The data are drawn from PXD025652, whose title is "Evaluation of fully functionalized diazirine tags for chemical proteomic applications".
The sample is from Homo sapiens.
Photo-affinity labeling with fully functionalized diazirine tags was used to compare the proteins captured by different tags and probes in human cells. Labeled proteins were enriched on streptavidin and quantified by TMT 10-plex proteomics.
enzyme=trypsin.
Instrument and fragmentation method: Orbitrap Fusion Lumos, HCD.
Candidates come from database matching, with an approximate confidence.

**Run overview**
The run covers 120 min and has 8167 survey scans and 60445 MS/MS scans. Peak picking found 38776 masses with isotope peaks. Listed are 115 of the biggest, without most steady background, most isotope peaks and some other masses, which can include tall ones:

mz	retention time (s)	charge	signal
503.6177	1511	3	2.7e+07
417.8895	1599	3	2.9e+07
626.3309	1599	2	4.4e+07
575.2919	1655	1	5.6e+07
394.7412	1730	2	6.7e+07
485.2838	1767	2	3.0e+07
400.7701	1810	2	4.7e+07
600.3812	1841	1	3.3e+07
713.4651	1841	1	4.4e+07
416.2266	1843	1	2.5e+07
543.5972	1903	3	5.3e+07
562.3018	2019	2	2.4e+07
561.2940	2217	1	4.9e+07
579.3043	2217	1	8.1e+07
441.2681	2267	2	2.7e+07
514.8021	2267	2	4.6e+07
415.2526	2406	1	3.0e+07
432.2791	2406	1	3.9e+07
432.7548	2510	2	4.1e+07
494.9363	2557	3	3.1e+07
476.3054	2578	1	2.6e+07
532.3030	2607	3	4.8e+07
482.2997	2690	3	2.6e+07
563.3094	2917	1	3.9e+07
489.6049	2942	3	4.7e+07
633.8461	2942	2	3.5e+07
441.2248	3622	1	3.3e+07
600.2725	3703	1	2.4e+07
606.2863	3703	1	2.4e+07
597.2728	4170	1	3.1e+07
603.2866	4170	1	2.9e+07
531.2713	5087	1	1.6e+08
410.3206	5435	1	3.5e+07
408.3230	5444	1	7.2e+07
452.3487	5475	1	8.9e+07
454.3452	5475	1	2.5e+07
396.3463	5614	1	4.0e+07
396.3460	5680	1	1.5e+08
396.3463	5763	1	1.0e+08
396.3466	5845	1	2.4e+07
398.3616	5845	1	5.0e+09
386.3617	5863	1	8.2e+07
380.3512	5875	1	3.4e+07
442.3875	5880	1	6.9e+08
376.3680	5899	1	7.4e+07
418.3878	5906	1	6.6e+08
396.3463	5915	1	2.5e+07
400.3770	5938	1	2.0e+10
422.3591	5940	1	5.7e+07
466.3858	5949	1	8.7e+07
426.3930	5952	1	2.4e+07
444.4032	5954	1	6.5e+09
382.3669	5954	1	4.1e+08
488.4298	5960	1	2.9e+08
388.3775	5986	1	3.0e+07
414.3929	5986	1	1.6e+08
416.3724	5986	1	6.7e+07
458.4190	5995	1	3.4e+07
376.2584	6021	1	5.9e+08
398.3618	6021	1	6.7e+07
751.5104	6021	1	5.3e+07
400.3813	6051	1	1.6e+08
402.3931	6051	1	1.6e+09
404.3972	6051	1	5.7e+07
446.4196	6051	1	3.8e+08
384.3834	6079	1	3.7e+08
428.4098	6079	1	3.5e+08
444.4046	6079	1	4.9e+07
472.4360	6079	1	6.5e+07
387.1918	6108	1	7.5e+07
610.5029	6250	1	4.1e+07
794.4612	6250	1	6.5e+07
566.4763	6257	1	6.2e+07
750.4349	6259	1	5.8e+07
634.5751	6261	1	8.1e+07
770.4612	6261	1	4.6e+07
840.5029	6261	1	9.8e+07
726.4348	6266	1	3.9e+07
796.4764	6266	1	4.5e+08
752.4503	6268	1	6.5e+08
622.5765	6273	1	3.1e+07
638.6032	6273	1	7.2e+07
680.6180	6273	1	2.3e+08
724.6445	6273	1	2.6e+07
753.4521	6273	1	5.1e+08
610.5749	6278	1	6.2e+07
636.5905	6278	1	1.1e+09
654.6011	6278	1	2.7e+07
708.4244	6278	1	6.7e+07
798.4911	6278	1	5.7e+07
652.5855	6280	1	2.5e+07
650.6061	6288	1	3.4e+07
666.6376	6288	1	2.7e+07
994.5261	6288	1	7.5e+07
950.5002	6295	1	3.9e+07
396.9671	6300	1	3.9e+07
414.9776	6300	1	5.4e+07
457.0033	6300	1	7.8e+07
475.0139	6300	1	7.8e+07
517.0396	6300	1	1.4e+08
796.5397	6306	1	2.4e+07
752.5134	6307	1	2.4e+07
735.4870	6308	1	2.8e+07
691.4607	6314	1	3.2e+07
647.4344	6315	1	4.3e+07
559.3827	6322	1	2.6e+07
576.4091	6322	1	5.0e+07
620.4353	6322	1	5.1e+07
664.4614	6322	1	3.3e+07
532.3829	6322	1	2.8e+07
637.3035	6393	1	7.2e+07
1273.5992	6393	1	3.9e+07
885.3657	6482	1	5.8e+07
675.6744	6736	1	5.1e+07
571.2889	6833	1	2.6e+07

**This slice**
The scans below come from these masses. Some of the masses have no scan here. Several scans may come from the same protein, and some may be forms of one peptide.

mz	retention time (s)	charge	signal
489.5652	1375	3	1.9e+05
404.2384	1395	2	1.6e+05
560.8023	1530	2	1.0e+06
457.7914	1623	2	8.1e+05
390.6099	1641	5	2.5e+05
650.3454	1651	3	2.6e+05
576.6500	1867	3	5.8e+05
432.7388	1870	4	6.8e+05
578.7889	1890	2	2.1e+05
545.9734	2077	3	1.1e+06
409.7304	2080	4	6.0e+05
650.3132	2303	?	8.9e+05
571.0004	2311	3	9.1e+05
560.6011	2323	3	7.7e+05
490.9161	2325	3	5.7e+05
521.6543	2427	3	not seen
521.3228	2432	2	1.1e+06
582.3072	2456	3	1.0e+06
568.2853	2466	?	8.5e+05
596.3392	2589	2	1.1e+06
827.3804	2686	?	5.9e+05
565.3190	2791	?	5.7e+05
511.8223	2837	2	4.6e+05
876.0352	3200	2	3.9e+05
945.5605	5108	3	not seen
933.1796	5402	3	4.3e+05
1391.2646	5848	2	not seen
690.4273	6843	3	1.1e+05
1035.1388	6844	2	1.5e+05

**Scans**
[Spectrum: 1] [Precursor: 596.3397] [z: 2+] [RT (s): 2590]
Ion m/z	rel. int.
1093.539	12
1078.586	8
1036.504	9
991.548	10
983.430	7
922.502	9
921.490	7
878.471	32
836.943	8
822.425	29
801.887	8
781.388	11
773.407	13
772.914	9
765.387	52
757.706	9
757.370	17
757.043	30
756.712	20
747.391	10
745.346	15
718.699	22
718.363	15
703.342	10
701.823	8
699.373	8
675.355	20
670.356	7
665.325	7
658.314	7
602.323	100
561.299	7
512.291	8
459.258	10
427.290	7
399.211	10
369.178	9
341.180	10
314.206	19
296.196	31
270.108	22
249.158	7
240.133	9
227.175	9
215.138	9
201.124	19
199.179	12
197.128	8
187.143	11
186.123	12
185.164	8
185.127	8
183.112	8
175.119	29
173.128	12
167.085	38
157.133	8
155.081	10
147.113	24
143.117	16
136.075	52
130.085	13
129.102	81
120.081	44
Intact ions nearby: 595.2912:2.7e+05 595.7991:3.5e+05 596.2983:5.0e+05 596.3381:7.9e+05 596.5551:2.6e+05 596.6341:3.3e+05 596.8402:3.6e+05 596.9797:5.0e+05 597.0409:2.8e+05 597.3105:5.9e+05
Proposed peptide: LSILYPATTGR (confident)
Protein: Peroxiredoxin-6 (PRDX6, P30041)
Fragment assignments: imm Y = 136.08; a(2) = 173.13; y(1) = 175.12; b(2)-H2O = 183.11; b(2) = 201.12; b(3)-H2O = 296.20; b(3) = 314.21; b(4) = 427.29; y(6) = 602.32; y(7) = 765.39; y(8) = 878.47; y(9) = 991.55; y(10) = 1078.59

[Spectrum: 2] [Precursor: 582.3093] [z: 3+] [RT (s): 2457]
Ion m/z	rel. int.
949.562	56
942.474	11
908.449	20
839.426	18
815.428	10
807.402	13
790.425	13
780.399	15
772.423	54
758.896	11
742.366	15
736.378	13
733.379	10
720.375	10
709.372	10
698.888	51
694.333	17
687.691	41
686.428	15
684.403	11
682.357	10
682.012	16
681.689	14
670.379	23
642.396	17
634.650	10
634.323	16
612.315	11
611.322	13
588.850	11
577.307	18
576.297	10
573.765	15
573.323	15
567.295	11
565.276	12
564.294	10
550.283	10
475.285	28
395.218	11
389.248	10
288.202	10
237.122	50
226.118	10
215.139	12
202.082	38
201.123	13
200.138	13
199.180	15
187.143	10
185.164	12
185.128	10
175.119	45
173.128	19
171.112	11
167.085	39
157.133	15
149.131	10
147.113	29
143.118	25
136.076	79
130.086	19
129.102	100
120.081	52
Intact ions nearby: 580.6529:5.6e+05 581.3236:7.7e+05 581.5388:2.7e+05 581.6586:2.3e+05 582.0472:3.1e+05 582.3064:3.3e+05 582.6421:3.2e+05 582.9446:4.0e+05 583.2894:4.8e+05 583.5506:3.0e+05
Proposed peptide: SNFGYNIPLKHLADR (confident)
Protein: Proteasome subunit alpha type-3 (PSMA3, P25788)
Fragment assignments: imm F = 120.08; imm Y = 136.08; y(1) = 175.12; b(2) = 202.08; y(8)^2+ = 475.29; precursor-H2O^3+ = 576.30; y(10)^2+ = 588.85; y(5) = 611.32; y(11)^2+ = 670.38; y(12)^2+ = 698.89; y(13)^2+ = 772.42; y(8) = 949.56

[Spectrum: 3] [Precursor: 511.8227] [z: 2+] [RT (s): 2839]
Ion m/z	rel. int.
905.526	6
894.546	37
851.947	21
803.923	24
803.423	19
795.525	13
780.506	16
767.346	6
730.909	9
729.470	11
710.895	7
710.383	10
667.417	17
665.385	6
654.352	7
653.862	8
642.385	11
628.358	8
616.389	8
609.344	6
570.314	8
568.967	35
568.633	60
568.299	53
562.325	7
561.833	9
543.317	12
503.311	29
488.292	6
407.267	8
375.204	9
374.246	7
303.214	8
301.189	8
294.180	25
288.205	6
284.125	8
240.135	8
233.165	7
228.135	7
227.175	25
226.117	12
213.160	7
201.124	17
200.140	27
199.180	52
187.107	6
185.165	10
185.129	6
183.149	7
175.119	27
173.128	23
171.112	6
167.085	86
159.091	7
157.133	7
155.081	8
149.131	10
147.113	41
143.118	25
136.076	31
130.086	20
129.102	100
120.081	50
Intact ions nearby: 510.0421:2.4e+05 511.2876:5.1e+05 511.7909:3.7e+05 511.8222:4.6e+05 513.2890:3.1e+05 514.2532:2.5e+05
Proposed peptide: KNIFLLFK (confident)
Protein: Double-stranded RNA-specific adenosine deaminase (ADAR, P55265)
Fragment assignments: imm F = 120.08; y(1)-H2O = 129.10; y(1)-NH3 = 130.09; y(1) = 147.11; b(2)-NH3 = 226.12; y(2) = 294.18; int IFL = 374.25; int NIF = 375.20; y(3) = 407.27; int NIFL = 488.29; precursor-NH3^2+ = 503.31; b(5) = 616.39; y(5) = 667.42; b(6) = 729.47; y(6) = 780.51; y(7) = 894.55

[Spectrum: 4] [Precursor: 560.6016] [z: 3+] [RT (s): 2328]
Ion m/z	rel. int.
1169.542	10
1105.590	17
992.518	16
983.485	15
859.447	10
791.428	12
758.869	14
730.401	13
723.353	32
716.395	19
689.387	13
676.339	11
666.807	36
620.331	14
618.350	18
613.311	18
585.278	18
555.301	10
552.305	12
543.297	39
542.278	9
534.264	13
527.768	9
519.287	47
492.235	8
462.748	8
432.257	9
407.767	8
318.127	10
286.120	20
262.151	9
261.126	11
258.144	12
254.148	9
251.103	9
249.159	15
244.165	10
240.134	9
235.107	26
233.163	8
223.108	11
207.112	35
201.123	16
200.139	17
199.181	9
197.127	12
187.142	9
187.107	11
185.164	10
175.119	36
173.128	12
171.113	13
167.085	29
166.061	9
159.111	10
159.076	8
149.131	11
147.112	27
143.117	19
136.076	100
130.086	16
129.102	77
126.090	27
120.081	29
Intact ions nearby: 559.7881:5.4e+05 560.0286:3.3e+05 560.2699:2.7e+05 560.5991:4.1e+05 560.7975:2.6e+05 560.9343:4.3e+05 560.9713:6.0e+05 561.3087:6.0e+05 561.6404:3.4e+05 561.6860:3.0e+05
Proposed peptide: YALYDASFETKESR (confident)
Protein: Destrin (DSTN, P60981)
Fragment assignments: imm F = 120.08; imm Y = 136.08; y(1) = 175.12; a(2) = 207.11; b(2) = 235.11; y(2) = 262.15; y(8)^2+ = 492.24; y(4) = 519.29; y(9)^2+ = 527.77; y(10)^2+ = 585.28; y(5) = 620.33; y(11)^2+ = 666.81; y(12)^2+ = 723.35; y(13)^2+ = 758.87; y(8) = 983.49; y(10) = 1169.54

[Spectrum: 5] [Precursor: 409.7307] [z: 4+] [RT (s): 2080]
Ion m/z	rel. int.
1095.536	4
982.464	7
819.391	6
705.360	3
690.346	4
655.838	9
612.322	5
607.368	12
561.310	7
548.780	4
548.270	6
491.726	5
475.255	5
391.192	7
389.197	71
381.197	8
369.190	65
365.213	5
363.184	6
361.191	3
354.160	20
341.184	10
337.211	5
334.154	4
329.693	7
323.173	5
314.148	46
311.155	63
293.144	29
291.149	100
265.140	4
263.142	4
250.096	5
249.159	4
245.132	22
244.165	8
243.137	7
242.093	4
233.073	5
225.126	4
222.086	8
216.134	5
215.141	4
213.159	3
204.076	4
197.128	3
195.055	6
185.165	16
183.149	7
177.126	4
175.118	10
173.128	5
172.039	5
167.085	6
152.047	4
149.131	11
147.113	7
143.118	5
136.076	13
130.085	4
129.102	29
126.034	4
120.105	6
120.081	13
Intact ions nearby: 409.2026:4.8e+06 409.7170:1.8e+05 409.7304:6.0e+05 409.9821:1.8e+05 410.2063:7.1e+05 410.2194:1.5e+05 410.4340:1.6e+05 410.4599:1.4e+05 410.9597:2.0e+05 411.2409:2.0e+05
Proposed peptide: LVLSKLYEEGSNKR (fairly confident)
Protein: Proteasome subunit alpha type-3 (PSMA3, P25788)
Fragment assignments: imm Y = 136.08; y(1) = 175.12; a(2) = 185.17; b(2) = 213.16; y(12)^3+ = 475.26; y(8)^2+ = 491.73; y(9)^2+ = 548.27; y(5) = 561.31; y(10)^2+ = 612.32; y(11)^2+ = 655.84; y(6) = 690.35; y(7) = 819.39; y(8) = 982.46; y(9) = 1095.54

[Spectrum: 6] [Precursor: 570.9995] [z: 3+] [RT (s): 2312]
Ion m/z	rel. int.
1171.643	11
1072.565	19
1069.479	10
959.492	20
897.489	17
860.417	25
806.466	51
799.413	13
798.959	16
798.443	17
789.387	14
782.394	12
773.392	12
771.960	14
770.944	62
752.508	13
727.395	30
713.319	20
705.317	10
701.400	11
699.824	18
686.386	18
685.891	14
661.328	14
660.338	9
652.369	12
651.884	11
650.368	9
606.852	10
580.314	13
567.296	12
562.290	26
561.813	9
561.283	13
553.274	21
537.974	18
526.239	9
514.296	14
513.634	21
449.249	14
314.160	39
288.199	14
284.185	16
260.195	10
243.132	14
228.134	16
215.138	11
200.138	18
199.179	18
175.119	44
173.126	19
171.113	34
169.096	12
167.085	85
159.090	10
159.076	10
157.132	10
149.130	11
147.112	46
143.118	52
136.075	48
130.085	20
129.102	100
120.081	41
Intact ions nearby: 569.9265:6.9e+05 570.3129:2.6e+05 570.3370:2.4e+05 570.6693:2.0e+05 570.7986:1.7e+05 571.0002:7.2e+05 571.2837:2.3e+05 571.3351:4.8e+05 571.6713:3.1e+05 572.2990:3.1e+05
Proposed peptide: VAGIAKVLVAQHDVYK (confident)
Protein: Electron transfer flavoprotein subunit alpha, mitochondrial (ETFA, P13804)
Fragment assignments: y(1)-H2O = 129.10; y(1)-NH3 = 130.09; imm Y = 136.08; a(2) = 143.12; y(1) = 147.11; b(2) = 171.11; a(3) = 200.14; b(3) = 228.13; y(14)^3+ = 514.30; y(15)^3+ = 537.97; y(11)^2+ = 650.37; b(13)^2+ = 651.88; y(5) = 661.33; y(12)^2+ = 685.89; b(8) = 752.51; y(14)^2+ = 770.94; y(6) = 789.39; y(15)^2+ = 806.47; y(7) = 860.42; y(8) = 959.49; y(10) = 1171.64

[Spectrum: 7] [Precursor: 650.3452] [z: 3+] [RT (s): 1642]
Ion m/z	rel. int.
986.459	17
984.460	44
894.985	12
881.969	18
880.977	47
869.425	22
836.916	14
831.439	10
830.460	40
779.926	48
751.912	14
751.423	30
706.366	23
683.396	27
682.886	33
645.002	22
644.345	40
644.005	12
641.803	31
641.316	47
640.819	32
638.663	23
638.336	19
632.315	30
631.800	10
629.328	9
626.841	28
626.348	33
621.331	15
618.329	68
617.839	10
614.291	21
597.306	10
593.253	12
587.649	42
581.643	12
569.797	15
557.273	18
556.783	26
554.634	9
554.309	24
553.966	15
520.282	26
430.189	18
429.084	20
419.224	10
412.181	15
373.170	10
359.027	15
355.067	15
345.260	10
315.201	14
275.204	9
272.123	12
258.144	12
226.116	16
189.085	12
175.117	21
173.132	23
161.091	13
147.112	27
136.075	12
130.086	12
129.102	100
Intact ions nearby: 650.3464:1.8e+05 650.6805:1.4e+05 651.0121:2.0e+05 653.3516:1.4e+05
Proposed peptide: STTTGHLIYKC[Carbamidomethyl]GGIDK[Trimethyl]R (fairly confident)
Protein: Elongation factor 1-alpha 1 (EEF1A1, P68104) (or a close relative)
Fragment assignments: imm Y = 136.08; a(2) = 161.09; y(2)^2+ = 173.13; y(1) = 175.12; b(2) = 189.09; b(3)-H2O = 272.12; y(2) = 345.26; b(4)-H2O = 373.17; b(5)-H2O = 430.19; y(14)^3+ = 553.97; y(9)^2+ = 569.80; y(15)^3+ = 587.65; y(10)-NH3^2+ = 617.84; y(16)^3+ = 621.33; y(10)^2+ = 626.35; precursor-H2O^3+ = 644.35; y(11)^2+ = 682.89; y(12)^2+ = 751.42; y(13)^2+ = 779.93; y(14)^2+ = 830.46; y(15)^2+ = 880.98

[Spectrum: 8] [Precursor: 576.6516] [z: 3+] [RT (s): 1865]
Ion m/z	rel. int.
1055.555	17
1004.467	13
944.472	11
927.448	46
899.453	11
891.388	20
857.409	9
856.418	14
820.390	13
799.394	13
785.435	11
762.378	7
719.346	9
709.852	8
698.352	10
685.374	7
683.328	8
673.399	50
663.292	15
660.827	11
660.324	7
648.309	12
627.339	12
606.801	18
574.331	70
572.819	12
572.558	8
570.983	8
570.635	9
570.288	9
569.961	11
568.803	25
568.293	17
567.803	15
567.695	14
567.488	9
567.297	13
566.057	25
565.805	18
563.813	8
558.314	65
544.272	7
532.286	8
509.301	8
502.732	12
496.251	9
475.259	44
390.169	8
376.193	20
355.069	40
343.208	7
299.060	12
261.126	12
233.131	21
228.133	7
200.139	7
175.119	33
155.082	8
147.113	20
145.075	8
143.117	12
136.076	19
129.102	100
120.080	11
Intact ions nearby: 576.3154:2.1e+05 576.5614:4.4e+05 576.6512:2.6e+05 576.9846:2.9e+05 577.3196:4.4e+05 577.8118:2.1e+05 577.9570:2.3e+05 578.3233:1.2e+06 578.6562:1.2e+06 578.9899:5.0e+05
Proposed peptide: SDRPELTGAKVVVSGGR (confident)
Protein: Electron transfer flavoprotein subunit alpha, mitochondrial (ETFA, P13804)
Fragment assignments: y(1) = 175.12; y(4) = 376.19; y(5) = 475.26; y(15)^3+ = 509.30; b(11)-H2O^2+ = 568.80; precursor-NH3^3+ = 570.98; y(6) = 574.33; b(12)^2+ = 627.34; y(7) = 673.40; b(6) = 698.35; b(7) = 799.39; b(8) = 856.42; a(9) = 899.45; b(9) = 927.45; b(10) = 1055.56

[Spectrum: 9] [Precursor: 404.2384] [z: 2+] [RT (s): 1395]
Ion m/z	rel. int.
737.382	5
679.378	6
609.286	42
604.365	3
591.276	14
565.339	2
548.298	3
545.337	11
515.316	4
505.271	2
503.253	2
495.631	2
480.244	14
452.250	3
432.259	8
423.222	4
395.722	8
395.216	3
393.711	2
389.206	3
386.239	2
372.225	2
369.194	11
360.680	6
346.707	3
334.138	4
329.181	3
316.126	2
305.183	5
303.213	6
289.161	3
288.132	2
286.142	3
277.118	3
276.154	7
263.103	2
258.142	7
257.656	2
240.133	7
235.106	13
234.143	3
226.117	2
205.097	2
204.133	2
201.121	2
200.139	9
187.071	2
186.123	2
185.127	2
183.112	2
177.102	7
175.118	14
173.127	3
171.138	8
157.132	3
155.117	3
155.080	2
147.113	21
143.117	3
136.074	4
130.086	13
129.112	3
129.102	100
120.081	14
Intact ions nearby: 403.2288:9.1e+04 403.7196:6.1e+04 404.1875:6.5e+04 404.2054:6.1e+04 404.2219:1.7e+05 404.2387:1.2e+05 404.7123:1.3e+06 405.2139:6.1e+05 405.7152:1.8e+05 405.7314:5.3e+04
Proposed peptide: KNIFTGK (confident)
Protein: Small ribosomal subunit protein mS31 (MRPS31, Q92665)
Fragment assignments: imm F = 120.08; y(1)-H2O = 129.10; y(1)-NH3 = 130.09; y(1) = 147.11; y(2)-H2O = 186.12; y(2) = 204.13; b(2)-NH3 = 226.12; y(3) = 305.18; precursor-NH3^2+ = 395.72; y(4) = 452.25; y(5)-NH3 = 548.30; y(5) = 565.34; y(6) = 679.38

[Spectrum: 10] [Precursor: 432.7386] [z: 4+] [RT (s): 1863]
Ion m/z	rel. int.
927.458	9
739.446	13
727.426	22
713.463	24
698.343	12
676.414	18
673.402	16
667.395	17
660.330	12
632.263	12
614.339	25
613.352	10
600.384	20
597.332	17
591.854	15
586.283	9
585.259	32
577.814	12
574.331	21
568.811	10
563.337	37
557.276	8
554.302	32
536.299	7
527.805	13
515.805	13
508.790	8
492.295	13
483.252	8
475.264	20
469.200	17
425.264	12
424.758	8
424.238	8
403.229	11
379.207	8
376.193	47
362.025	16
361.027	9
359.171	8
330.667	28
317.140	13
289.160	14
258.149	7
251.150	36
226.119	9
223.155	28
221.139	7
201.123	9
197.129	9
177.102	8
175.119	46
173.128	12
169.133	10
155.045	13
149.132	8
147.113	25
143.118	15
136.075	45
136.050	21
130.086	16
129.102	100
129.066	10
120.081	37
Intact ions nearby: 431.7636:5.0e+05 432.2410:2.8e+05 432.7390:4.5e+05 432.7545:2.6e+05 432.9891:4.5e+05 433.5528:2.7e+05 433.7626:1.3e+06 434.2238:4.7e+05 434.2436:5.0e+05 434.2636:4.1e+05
Same neutral mass as scan 8, at another charge and at about the same time. The peaks in common include that scan's b(6), b(9), y(1), y(4), y(5), y(6) and y(7).
Proposed peptide: SDRPELTGAKVVVSGGR (confident)
Protein: Electron transfer flavoprotein subunit alpha, mitochondrial (ETFA, P13804)
Fragment assignments: y(1) = 175.12; y(3) = 289.16; b(3) = 359.17; y(4) = 376.19; y(5) = 475.26; y(11)^2+ = 515.81; y(12)-H2O^2+ = 563.34; b(11)-H2O^2+ = 568.81; y(6) = 574.33; b(11)^2+ = 577.81; b(5) = 585.26; y(7) = 673.40; b(6) = 698.34; b(9) = 927.46

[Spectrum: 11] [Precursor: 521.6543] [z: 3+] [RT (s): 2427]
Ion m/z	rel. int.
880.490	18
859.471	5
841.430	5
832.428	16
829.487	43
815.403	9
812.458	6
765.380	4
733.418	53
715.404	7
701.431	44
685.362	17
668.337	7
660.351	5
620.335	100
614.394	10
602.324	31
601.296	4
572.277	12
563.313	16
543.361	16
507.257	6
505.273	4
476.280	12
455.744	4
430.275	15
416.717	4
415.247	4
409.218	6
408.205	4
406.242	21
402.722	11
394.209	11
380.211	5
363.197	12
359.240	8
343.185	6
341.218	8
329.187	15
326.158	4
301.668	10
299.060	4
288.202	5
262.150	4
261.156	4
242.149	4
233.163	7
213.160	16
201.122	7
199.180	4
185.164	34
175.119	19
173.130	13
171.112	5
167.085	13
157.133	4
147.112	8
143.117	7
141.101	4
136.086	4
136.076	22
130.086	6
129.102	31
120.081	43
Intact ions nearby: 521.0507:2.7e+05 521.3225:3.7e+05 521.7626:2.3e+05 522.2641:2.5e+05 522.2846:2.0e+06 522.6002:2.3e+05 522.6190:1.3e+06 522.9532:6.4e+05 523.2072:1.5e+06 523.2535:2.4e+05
Proposed peptide: KLKLSILYPATTGR via the M+2 peak (tentative)
Protein: Peroxiredoxin-6 (PRDX6, P30041), if the peptide is right
Fragment assignments: imm Y = 136.08; y(1) = 175.12; y(6)^2+ = 301.67; y(5) = 505.27; y(6) = 602.32; y(7) = 765.38

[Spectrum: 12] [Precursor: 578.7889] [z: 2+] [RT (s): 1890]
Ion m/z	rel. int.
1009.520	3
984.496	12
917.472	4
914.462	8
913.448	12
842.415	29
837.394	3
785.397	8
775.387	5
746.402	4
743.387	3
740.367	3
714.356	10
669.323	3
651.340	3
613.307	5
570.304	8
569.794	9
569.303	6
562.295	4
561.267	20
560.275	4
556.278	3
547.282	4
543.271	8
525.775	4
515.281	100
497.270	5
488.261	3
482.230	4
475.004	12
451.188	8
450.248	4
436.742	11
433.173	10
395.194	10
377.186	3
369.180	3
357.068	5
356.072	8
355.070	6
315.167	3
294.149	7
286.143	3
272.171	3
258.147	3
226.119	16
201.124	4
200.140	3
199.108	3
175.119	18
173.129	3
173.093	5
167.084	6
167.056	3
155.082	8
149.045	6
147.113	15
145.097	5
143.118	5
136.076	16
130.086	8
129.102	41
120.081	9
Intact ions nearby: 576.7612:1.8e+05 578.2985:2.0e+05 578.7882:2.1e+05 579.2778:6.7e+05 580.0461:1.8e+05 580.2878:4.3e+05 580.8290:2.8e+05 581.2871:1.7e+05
Proposed peptide: ATAAGATYFQR (confident)
Protein: Transmembrane protein 254 (TMEM254, Q8TBM7)
Fragment assignments: imm F = 120.08; imm Y = 136.08; a(2) = 145.10; b(2)-H2O = 155.08; b(2) = 173.09; y(1) = 175.12; b(3)-H2O = 226.12; b(4) = 315.17; y(3) = 450.25; y(10)^2+ = 543.27; precursor-H2O^2+ = 569.79; y(4) = 613.31; y(5) = 714.36; y(6) = 785.40; y(7) = 842.42; y(8) = 913.45; y(9) = 984.50

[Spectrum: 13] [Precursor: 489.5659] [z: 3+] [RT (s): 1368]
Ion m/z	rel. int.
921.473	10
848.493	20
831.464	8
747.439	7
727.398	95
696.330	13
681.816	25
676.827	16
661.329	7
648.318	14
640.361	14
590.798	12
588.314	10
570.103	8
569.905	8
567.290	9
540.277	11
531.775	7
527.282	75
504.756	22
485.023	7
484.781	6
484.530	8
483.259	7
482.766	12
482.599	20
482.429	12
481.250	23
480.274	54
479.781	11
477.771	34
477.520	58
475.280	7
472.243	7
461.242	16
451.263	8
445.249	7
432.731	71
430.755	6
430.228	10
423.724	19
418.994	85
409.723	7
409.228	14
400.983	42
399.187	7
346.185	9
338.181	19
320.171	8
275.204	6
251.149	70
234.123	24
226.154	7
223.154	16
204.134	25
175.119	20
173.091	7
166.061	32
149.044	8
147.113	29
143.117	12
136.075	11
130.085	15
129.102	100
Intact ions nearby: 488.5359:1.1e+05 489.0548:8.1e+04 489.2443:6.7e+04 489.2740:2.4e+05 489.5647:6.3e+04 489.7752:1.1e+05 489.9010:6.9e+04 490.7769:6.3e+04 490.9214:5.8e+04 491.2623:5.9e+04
Proposed peptide: NGDTASPKEYTAGR (fairly confident)
Protein: Protein disulfide-isomerase (P4HB, P07237)
Fragment assignments: imm Y = 136.08; y(1) = 175.12; y(8)^2+ = 461.24; y(9)^2+ = 504.76; y(10)^2+ = 540.28; y(5) = 567.29; y(11)^2+ = 590.80; y(12)^2+ = 648.32; y(13)^2+ = 676.83; y(6) = 696.33; y(8) = 921.47
Probably mixed in: IHSLPPEGK (2+), giving y(1) = 147.11; y(2) = 204.13; b(2) = 251.15; b(3) = 338.18; y(4) = 430.23; b(4) = 451.26; y(5) = 527.28; y(6) = 640.36; y(7) = 727.40

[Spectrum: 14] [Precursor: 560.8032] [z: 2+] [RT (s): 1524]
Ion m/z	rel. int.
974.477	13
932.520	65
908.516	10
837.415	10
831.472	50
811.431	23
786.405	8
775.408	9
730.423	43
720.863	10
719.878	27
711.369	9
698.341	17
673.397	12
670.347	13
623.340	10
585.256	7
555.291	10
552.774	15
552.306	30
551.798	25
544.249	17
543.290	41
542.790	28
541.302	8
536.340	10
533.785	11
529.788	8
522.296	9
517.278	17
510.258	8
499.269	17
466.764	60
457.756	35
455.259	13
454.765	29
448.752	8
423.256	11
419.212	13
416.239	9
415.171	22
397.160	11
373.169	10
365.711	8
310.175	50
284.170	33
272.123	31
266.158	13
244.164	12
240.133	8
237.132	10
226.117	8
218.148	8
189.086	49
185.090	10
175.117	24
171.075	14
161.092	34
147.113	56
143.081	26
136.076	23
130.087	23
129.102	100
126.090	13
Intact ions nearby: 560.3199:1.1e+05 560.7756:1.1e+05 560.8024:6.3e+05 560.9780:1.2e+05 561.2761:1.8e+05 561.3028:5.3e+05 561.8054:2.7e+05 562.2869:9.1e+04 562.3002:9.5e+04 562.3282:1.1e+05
Compared with scan 7, the neutral mass is about 828.42 Da lighter. Recurring here: scan 7's b(2). Moved by the same mass, divided by the ion's charge: scan 7's y(13)^2+ to 365.71 (y(6)^2+ here), y(14)^2+ to 416.24 (y(7)^2+ here), y(15)^2+ to 466.76 (y(8)^2+ here).
Proposed peptide: STTTGHLIYK (confident)
Protein: Elongation factor 1-alpha 1 (EEF1A1, P68104) (or a close relative)
Fragment assignments: y(1)-H2O = 129.10; y(1)-NH3 = 130.09; imm Y = 136.08; y(1) = 147.11; a(2) = 161.09; b(2)-H2O = 171.08; b(2) = 189.09; b(3)-H2O = 272.12; y(2) = 310.18; y(6)^2+ = 365.71; b(4)-H2O = 373.17; y(7)^2+ = 416.24; y(3) = 423.26; y(8)-H2O^2+ = 457.76; y(8)^2+ = 466.76; y(9)^2+ = 517.28; y(4) = 536.34; precursor-H2O^2+ = 551.80; b(6) = 585.26; a(7) = 670.35; y(5) = 673.40; b(7) = 698.34; y(6) = 730.42; b(8) = 811.43; y(7) = 831.47; y(8) = 932.52; b(9) = 974.48

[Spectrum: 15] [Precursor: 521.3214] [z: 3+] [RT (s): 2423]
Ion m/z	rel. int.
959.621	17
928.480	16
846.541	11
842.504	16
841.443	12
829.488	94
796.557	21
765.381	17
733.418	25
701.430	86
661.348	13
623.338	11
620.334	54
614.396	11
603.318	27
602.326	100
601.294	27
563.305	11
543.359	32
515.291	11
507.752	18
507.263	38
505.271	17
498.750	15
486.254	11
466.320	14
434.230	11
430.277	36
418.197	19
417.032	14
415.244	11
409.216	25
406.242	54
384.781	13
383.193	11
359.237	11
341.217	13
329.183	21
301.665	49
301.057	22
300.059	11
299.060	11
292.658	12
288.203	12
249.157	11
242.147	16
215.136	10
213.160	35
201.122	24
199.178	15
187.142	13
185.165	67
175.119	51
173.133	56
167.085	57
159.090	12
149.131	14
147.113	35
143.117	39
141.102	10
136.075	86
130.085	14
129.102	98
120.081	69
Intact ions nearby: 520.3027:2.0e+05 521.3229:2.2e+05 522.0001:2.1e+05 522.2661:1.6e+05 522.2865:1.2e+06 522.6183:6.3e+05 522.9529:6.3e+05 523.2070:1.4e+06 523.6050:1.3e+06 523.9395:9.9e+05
Proposed peptide: KLKLSILYPATTGR via the M+1 peak (leaning)
Protein: Peroxiredoxin-6 (PRDX6, P30041), if the peptide is right
Fragment assignments: imm Y = 136.08; y(1) = 175.12; y(6)-H2O^2+ = 292.66; y(6)^2+ = 301.67; y(7)^2+ = 383.19; y(4) = 434.23; y(5) = 505.27; y(6) = 602.33; y(7) = 765.38; b(7) = 796.56; b(8) = 959.62

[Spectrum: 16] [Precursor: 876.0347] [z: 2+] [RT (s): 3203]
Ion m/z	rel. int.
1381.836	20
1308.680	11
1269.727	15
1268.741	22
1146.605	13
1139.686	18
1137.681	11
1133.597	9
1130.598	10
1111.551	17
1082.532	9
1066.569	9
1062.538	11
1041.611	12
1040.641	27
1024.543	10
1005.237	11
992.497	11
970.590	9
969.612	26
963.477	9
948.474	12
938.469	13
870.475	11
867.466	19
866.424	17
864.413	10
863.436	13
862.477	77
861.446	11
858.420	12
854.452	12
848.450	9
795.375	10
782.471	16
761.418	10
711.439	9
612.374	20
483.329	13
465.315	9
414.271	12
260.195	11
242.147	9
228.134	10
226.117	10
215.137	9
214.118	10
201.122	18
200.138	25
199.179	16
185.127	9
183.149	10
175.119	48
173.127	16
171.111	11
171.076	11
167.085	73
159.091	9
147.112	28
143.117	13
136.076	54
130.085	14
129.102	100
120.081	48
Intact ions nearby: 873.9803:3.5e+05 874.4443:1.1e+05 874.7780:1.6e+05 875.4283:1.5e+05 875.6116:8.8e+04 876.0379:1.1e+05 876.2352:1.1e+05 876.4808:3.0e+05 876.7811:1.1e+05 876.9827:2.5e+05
Proposed peptide: VAAKLEVAPISDIIAIK (confident)
Protein: Electron transfer flavoprotein subunit alpha, mitochondrial (ETFA, P13804)
Fragment assignments: y(1)-H2O = 129.10; y(1)-NH3 = 130.09; a(2) = 143.12; y(1) = 147.11; b(2) = 171.11; b(3) = 242.15; y(2) = 260.20; b(5)-H2O = 465.32; b(5) = 483.33; b(6) = 612.37; b(7) = 711.44; b(8) = 782.47; y(9) = 969.61; y(10) = 1040.64; y(11) = 1139.69; y(12) = 1268.74; y(13) = 1381.84

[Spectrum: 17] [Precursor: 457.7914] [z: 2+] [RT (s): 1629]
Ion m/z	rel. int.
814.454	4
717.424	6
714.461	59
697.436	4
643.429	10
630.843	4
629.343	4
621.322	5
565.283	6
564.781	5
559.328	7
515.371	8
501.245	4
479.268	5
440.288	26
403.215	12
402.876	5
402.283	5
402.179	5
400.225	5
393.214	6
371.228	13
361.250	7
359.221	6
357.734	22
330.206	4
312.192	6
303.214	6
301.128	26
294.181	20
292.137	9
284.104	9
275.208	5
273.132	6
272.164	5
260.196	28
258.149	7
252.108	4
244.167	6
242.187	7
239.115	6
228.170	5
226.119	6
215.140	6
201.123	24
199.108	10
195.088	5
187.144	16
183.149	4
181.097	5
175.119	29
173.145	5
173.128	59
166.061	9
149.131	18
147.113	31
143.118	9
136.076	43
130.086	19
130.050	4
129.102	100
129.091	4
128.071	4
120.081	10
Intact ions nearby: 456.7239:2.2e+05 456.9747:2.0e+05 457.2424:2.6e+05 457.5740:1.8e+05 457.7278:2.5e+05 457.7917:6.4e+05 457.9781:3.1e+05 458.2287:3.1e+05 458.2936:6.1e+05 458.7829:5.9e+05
Proposed peptide: TVAQLVKR (confident)
Protein: ATP synthase F(1) complex subunit alpha, mitochondrial (ATP5F1A, P25705)
Fragment assignments: a(2) = 173.13; y(1) = 175.12; b(2) = 201.12; a(3) = 244.17; b(3) = 272.16; y(2) = 303.21; y(6)^2+ = 357.73; b(4) = 400.23; y(3) = 402.28; y(4) = 515.37; y(5) = 643.43; y(6)-NH3 = 697.44; y(6) = 714.46

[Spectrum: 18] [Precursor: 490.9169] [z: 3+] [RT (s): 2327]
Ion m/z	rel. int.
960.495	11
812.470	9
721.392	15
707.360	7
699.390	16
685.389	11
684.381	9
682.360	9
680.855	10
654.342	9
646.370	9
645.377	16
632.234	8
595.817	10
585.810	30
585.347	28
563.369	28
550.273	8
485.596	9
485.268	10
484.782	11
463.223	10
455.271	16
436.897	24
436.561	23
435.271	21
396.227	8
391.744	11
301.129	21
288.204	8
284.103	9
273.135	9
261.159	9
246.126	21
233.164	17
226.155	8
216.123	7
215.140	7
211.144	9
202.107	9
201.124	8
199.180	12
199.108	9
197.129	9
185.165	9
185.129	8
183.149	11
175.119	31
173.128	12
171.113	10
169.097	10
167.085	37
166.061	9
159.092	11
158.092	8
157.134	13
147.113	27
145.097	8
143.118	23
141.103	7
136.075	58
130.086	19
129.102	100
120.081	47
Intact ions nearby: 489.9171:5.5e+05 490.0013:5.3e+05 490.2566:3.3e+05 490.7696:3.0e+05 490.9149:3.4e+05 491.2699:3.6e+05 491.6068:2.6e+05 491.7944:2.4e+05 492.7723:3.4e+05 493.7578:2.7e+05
Proposed peptide: YHSDEYIKFLR (confident)
Protein: Histone deacetylase 2 (HDAC2, Q92769)
Fragment assignments: imm F = 120.08; imm Y = 136.08; y(1)-NH3 = 158.09; y(1) = 175.12; a(2) = 273.14; y(2) = 288.20; b(2) = 301.13; y(3) = 435.27; y(10)^3+ = 436.56; y(10)^3+ 13C = 436.90; y(7)^2+ = 484.78; y(4) = 563.37; y(9)^2+ = 585.81; b(5) = 632.23; y(10)^2+ = 654.34

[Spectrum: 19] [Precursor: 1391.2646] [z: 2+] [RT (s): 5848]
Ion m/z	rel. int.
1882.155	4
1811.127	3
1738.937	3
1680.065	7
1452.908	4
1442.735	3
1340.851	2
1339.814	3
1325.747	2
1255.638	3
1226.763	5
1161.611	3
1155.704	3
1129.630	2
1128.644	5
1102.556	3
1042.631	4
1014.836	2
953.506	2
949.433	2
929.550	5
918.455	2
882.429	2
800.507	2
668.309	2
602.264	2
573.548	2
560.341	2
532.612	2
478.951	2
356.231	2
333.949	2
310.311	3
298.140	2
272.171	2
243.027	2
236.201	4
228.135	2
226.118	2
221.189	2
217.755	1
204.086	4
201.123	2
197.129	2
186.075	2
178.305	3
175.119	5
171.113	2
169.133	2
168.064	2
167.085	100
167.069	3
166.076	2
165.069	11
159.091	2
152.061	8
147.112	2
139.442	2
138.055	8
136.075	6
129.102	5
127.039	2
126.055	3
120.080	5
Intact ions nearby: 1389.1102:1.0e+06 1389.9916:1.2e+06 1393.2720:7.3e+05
Proposed peptide: NGPVAM[Oxidation]VGSAAMGGILLALIEGAGILLTR (fairly confident)
Protein: Mitochondrial import inner membrane translocase subunit Tim17-A (TIMM17A, Q99595)
Fragment assignments: y(1) = 175.12; b(7)-NH3 = 668.31; y(8) = 800.51; b(10)-H2O = 882.43; y(9) = 929.55; y(10) = 1042.63; y(11) = 1155.70; y(12) = 1226.76; y(28)-NH3^2+ = 1325.75; y(13) = 1339.81; b(16) = 1442.74; y(14) = 1452.91; y(17) = 1680.07; y(18) = 1811.13; y(19) = 1882.16

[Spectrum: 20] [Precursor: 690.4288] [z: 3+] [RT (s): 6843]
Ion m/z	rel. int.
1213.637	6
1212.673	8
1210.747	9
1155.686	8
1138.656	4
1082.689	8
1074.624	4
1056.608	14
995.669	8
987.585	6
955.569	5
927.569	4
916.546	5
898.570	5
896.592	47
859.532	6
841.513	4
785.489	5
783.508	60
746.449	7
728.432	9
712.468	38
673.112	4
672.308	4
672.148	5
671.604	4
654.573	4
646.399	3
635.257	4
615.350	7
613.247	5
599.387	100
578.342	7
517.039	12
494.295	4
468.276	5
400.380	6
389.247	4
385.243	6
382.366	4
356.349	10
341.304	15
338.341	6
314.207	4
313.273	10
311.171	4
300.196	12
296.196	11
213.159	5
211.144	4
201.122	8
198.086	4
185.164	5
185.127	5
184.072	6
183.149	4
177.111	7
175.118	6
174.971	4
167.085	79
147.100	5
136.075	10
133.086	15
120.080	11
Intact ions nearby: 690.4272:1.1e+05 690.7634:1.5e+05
Proposed peptide: LSLATFLLGASVLALPLLTR (confident)
Protein: Protein-S-isoprenylcysteine O-methyltransferase (ICMT, O60725)
Fragment assignments: imm F = 120.08; y(1) = 175.12; int LP-CO = 183.15; int LA = 185.13; int VL-CO = 185.16; b(2) = 201.12; int LP = 211.14; int VL = 213.16; b(3)-H2O = 296.20; y(5)^2+ = 300.20; b(3) = 314.21; b(4) = 385.24; y(3) = 389.25; b(5)-H2O = 468.28; y(5) = 599.39; b(6)-H2O = 615.35; y(6) = 712.47; b(7)-H2O = 728.43; b(7) = 746.45; y(7) = 783.51; b(8)-H2O = 841.51; b(8) = 859.53; y(8) = 896.59; b(9) = 916.55; b(10) = 987.59; y(9) = 995.67; b(11)-H2O = 1056.61; b(11) = 1074.62; y(10) = 1082.69; b(12)-H2O = 1155.69; y(12) = 1210.75

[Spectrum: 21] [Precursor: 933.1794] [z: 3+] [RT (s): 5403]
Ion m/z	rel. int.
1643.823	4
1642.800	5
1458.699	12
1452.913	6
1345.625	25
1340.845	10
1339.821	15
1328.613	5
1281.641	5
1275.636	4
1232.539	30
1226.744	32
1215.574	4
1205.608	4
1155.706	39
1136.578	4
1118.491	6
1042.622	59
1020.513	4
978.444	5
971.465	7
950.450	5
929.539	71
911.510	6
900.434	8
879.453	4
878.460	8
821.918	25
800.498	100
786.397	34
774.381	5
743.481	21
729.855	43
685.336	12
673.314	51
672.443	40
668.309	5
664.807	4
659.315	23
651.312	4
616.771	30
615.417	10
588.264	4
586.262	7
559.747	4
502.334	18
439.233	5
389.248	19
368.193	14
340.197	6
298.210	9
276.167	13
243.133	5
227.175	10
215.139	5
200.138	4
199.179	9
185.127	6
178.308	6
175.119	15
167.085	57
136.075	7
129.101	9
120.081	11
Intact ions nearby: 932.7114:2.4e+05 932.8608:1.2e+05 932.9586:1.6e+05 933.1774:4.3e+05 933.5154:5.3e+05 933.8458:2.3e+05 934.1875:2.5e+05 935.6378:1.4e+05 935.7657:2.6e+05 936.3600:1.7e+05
Compared with scan 19, this peptide measures about 16.00 Da heavier. Recurring here: that scan's y(1), y(8), y(9), y(10), y(11), y(12), y(13) and y(14).
Proposed peptide: NGPVAM[Oxidation]VGSAAM[Oxidation]GGILLALIEGAGILLTR (confident)
Protein: Mitochondrial import inner membrane translocase subunit Tim17-A (TIMM17A, Q99595)
Fragment assignments: y(1) = 175.12; int LA = 185.13; int IL-CO = 199.18; int LT = 215.14; int IL = 227.18; int IE = 243.13; y(2) = 276.17; int LLA = 298.21; a(4) = 340.20; b(4) = 368.19; y(3) = 389.25; b(5) = 439.23; y(4) = 502.33; b(6) = 586.26; y(5) = 615.42; b(7)-NH3 = 668.31; y(6) = 672.44; b(7) = 685.34; y(7) = 743.48; y(8) = 800.50; b(10) = 900.43; y(9) = 929.54; b(11) = 971.47; y(10) = 1042.62; b(12) = 1118.49; y(11) = 1155.71; y(12) = 1226.74; b(14) = 1232.54; b(15)-NH3 = 1328.61; y(13) = 1339.82; b(15) = 1345.63; y(14) = 1452.91; b(16) = 1458.70; b(18) = 1642.80

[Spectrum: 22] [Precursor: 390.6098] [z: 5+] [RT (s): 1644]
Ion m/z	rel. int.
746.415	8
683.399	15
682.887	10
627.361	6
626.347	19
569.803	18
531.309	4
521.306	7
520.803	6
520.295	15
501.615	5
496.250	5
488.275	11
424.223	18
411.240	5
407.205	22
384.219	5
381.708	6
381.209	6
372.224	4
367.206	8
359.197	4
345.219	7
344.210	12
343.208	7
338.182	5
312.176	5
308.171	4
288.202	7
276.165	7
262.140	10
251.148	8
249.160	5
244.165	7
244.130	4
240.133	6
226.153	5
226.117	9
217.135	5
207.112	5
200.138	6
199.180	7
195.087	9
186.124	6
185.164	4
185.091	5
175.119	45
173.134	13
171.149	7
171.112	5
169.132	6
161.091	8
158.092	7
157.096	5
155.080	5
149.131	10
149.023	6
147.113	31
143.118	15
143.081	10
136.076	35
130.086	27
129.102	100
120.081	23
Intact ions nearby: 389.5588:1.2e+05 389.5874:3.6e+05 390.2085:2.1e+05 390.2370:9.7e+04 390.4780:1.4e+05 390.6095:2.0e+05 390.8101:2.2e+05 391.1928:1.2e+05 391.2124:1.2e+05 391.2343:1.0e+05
The same neutral mass as scan 7, in a different charge state and at about the same time. Shared peaks include scan 7's y(1), y(2)^2+, y(9)^2+, y(10)^2+ and y(11)^2+.
Proposed peptide: STTTGHLIYKC[Carbamidomethyl]GGIDK[Trimethyl]R (fairly confident)
Protein: Elongation factor 1-alpha 1 (EEF1A1, P68104) (or a close relative)
Fragment assignments: imm Y = 136.08; y(1)-NH3 = 158.09; a(2) = 161.09; y(2)^2+ = 173.13; y(1) = 175.12; a(3) = 262.14; int GHL = 308.17; y(6)^2+ = 344.21; y(7)^2+ = 424.22; y(8)^2+ = 488.28; y(13)^3+ = 520.30; y(9)^2+ = 569.80; y(10)^2+ = 626.35; y(11)^2+ = 682.89

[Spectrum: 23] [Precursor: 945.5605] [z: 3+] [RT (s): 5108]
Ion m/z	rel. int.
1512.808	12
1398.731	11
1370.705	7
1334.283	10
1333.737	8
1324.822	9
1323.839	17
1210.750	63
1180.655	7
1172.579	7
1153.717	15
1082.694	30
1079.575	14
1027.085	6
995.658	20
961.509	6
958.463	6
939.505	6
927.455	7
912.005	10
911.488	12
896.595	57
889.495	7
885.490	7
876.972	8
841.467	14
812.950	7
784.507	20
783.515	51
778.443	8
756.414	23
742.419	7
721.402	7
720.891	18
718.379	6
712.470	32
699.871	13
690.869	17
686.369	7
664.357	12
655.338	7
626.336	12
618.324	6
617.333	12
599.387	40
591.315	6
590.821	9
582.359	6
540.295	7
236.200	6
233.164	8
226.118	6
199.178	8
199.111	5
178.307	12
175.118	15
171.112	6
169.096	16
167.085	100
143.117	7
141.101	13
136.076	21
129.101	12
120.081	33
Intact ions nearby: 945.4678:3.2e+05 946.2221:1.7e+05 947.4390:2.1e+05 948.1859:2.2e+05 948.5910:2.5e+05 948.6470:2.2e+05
Compared with scan 20, this peptide measures about 765.40 Da heavier. Recurring here: scan 20's y(1), y(5), y(6), y(7), y(8), y(9), y(10) and y(12).
Proposed peptide: APPGSEARLSLATFLLGASVLALPLLTR (fairly confident)
Protein: Protein-S-isoprenylcysteine O-methyltransferase (ICMT, O60725)
Fragment assignments: imm F = 120.08; a(2) = 141.10; int LG-CO = 143.12; b(2) = 169.10; int LG = 171.11; y(1) = 175.12; b(11)^2+ = 540.30; y(5)-NH3 = 582.36; y(5) = 599.39; b(13)-H2O^2+ = 617.33; b(13)^2+ = 626.34; b(14)-H2O^2+ = 690.87; b(14)^2+ = 699.87; y(6) = 712.47; b(15)^2+ = 756.41; y(7) = 783.52; b(16)^2+ = 812.95; b(17)^2+ = 841.47; b(18)^2+ = 876.97; y(8) = 896.60; b(19)-H2O^2+ = 911.49; b(20)-NH3^2+ = 961.51; y(9) = 995.66; b(11) = 1079.58; y(10) = 1082.69; y(11) = 1153.72; y(12) = 1210.75; y(13) = 1323.84; b(14) = 1398.73

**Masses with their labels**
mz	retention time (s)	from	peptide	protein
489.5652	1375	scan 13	NGDTASPKEYTAGR	P4HB
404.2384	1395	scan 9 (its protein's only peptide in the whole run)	KNIFTGK	MRPS31 (rests on one peptide)
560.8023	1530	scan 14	STTTGHLIYK	EEF1A1 (or a close relative)
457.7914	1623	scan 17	TVAQLVKR	ATP5F1A
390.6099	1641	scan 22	STTTGHLIYKC[Carbamidomethyl]GGIDK[Trimethyl]R	EEF1A1 (or a close relative)
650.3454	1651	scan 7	STTTGHLIYKC[Carbamidomethyl]GGIDK[Trimethyl]R	EEF1A1 (or a close relative)
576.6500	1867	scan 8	SDRPELTGAKVVVSGGR	ETFA
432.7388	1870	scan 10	SDRPELTGAKVVVSGGR	ETFA
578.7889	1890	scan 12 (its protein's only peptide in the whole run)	ATAAGATYFQR	TMEM254 (rests on one peptide)
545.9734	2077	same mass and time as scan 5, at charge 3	LVLSKLYEEGSNKR	PSMA3
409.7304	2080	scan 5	LVLSKLYEEGSNKR	PSMA3
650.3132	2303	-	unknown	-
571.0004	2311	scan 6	VAGIAKVLVAQHDVYK	ETFA
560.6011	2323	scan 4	YALYDASFETKESR	DSTN
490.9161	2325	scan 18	YHSDEYIKFLR	HDAC2
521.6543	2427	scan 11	KLKLSILYPATTGR via the M+2 peak (uncertain)	PRDX6, if the peptide is right
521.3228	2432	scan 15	KLKLSILYPATTGR via the M+1 peak (uncertain)	PRDX6, if the peptide is right
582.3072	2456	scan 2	SNFGYNIPLKHLADR	PSMA3
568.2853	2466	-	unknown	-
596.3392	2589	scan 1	LSILYPATTGR	PRDX6
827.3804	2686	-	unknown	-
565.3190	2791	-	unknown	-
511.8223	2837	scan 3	KNIFLLFK	ADAR
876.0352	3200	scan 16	VAAKLEVAPISDIIAIK	ETFA
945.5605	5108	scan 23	APPGSEARLSLATFLLGASVLALPLLTR	ICMT
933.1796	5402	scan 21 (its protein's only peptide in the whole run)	NGPVAM[Oxidation]VGSAAM[Oxidation]GGILLALIEGAGILLTR	TIMM17A (rests on one peptide)
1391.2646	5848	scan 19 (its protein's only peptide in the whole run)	NGPVAM[Oxidation]VGSAAMGGILLALIEGAGILLTR	TIMM17A (rests on one peptide)
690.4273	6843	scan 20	LSLATFLLGASVLALPLLTR	ICMT
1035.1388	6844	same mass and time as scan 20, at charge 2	LSLATFLLGASVLALPLLTR	ICMT

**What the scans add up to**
- Scans 2 and 5: 2 peptides of Proteasome subunit alpha type-3 (PSMA3, P25788). These scans cover residues 53-66 and 101-115 of its 255 residues.
- Scans 6, 8, 10 and 16: 3 peptides of Electron transfer flavoprotein subunit alpha, mitochondrial (ETFA, P13804). These scans cover residues 70-85, 123-139 and 207-223 of its 333 residues.
- Scans 7, 14 and 22: 2 peptides of Elongation factor 1-alpha 1 (EEF1A1, P68104). These scans cover residues 21-37 of its 462 residues. Each could also come from a close relative.
- Scans 20 and 23: 2 peptides of Protein-S-isoprenylcysteine O-methyltransferase (ICMT, O60725). These scans cover residues 8-35 of its 284 residues.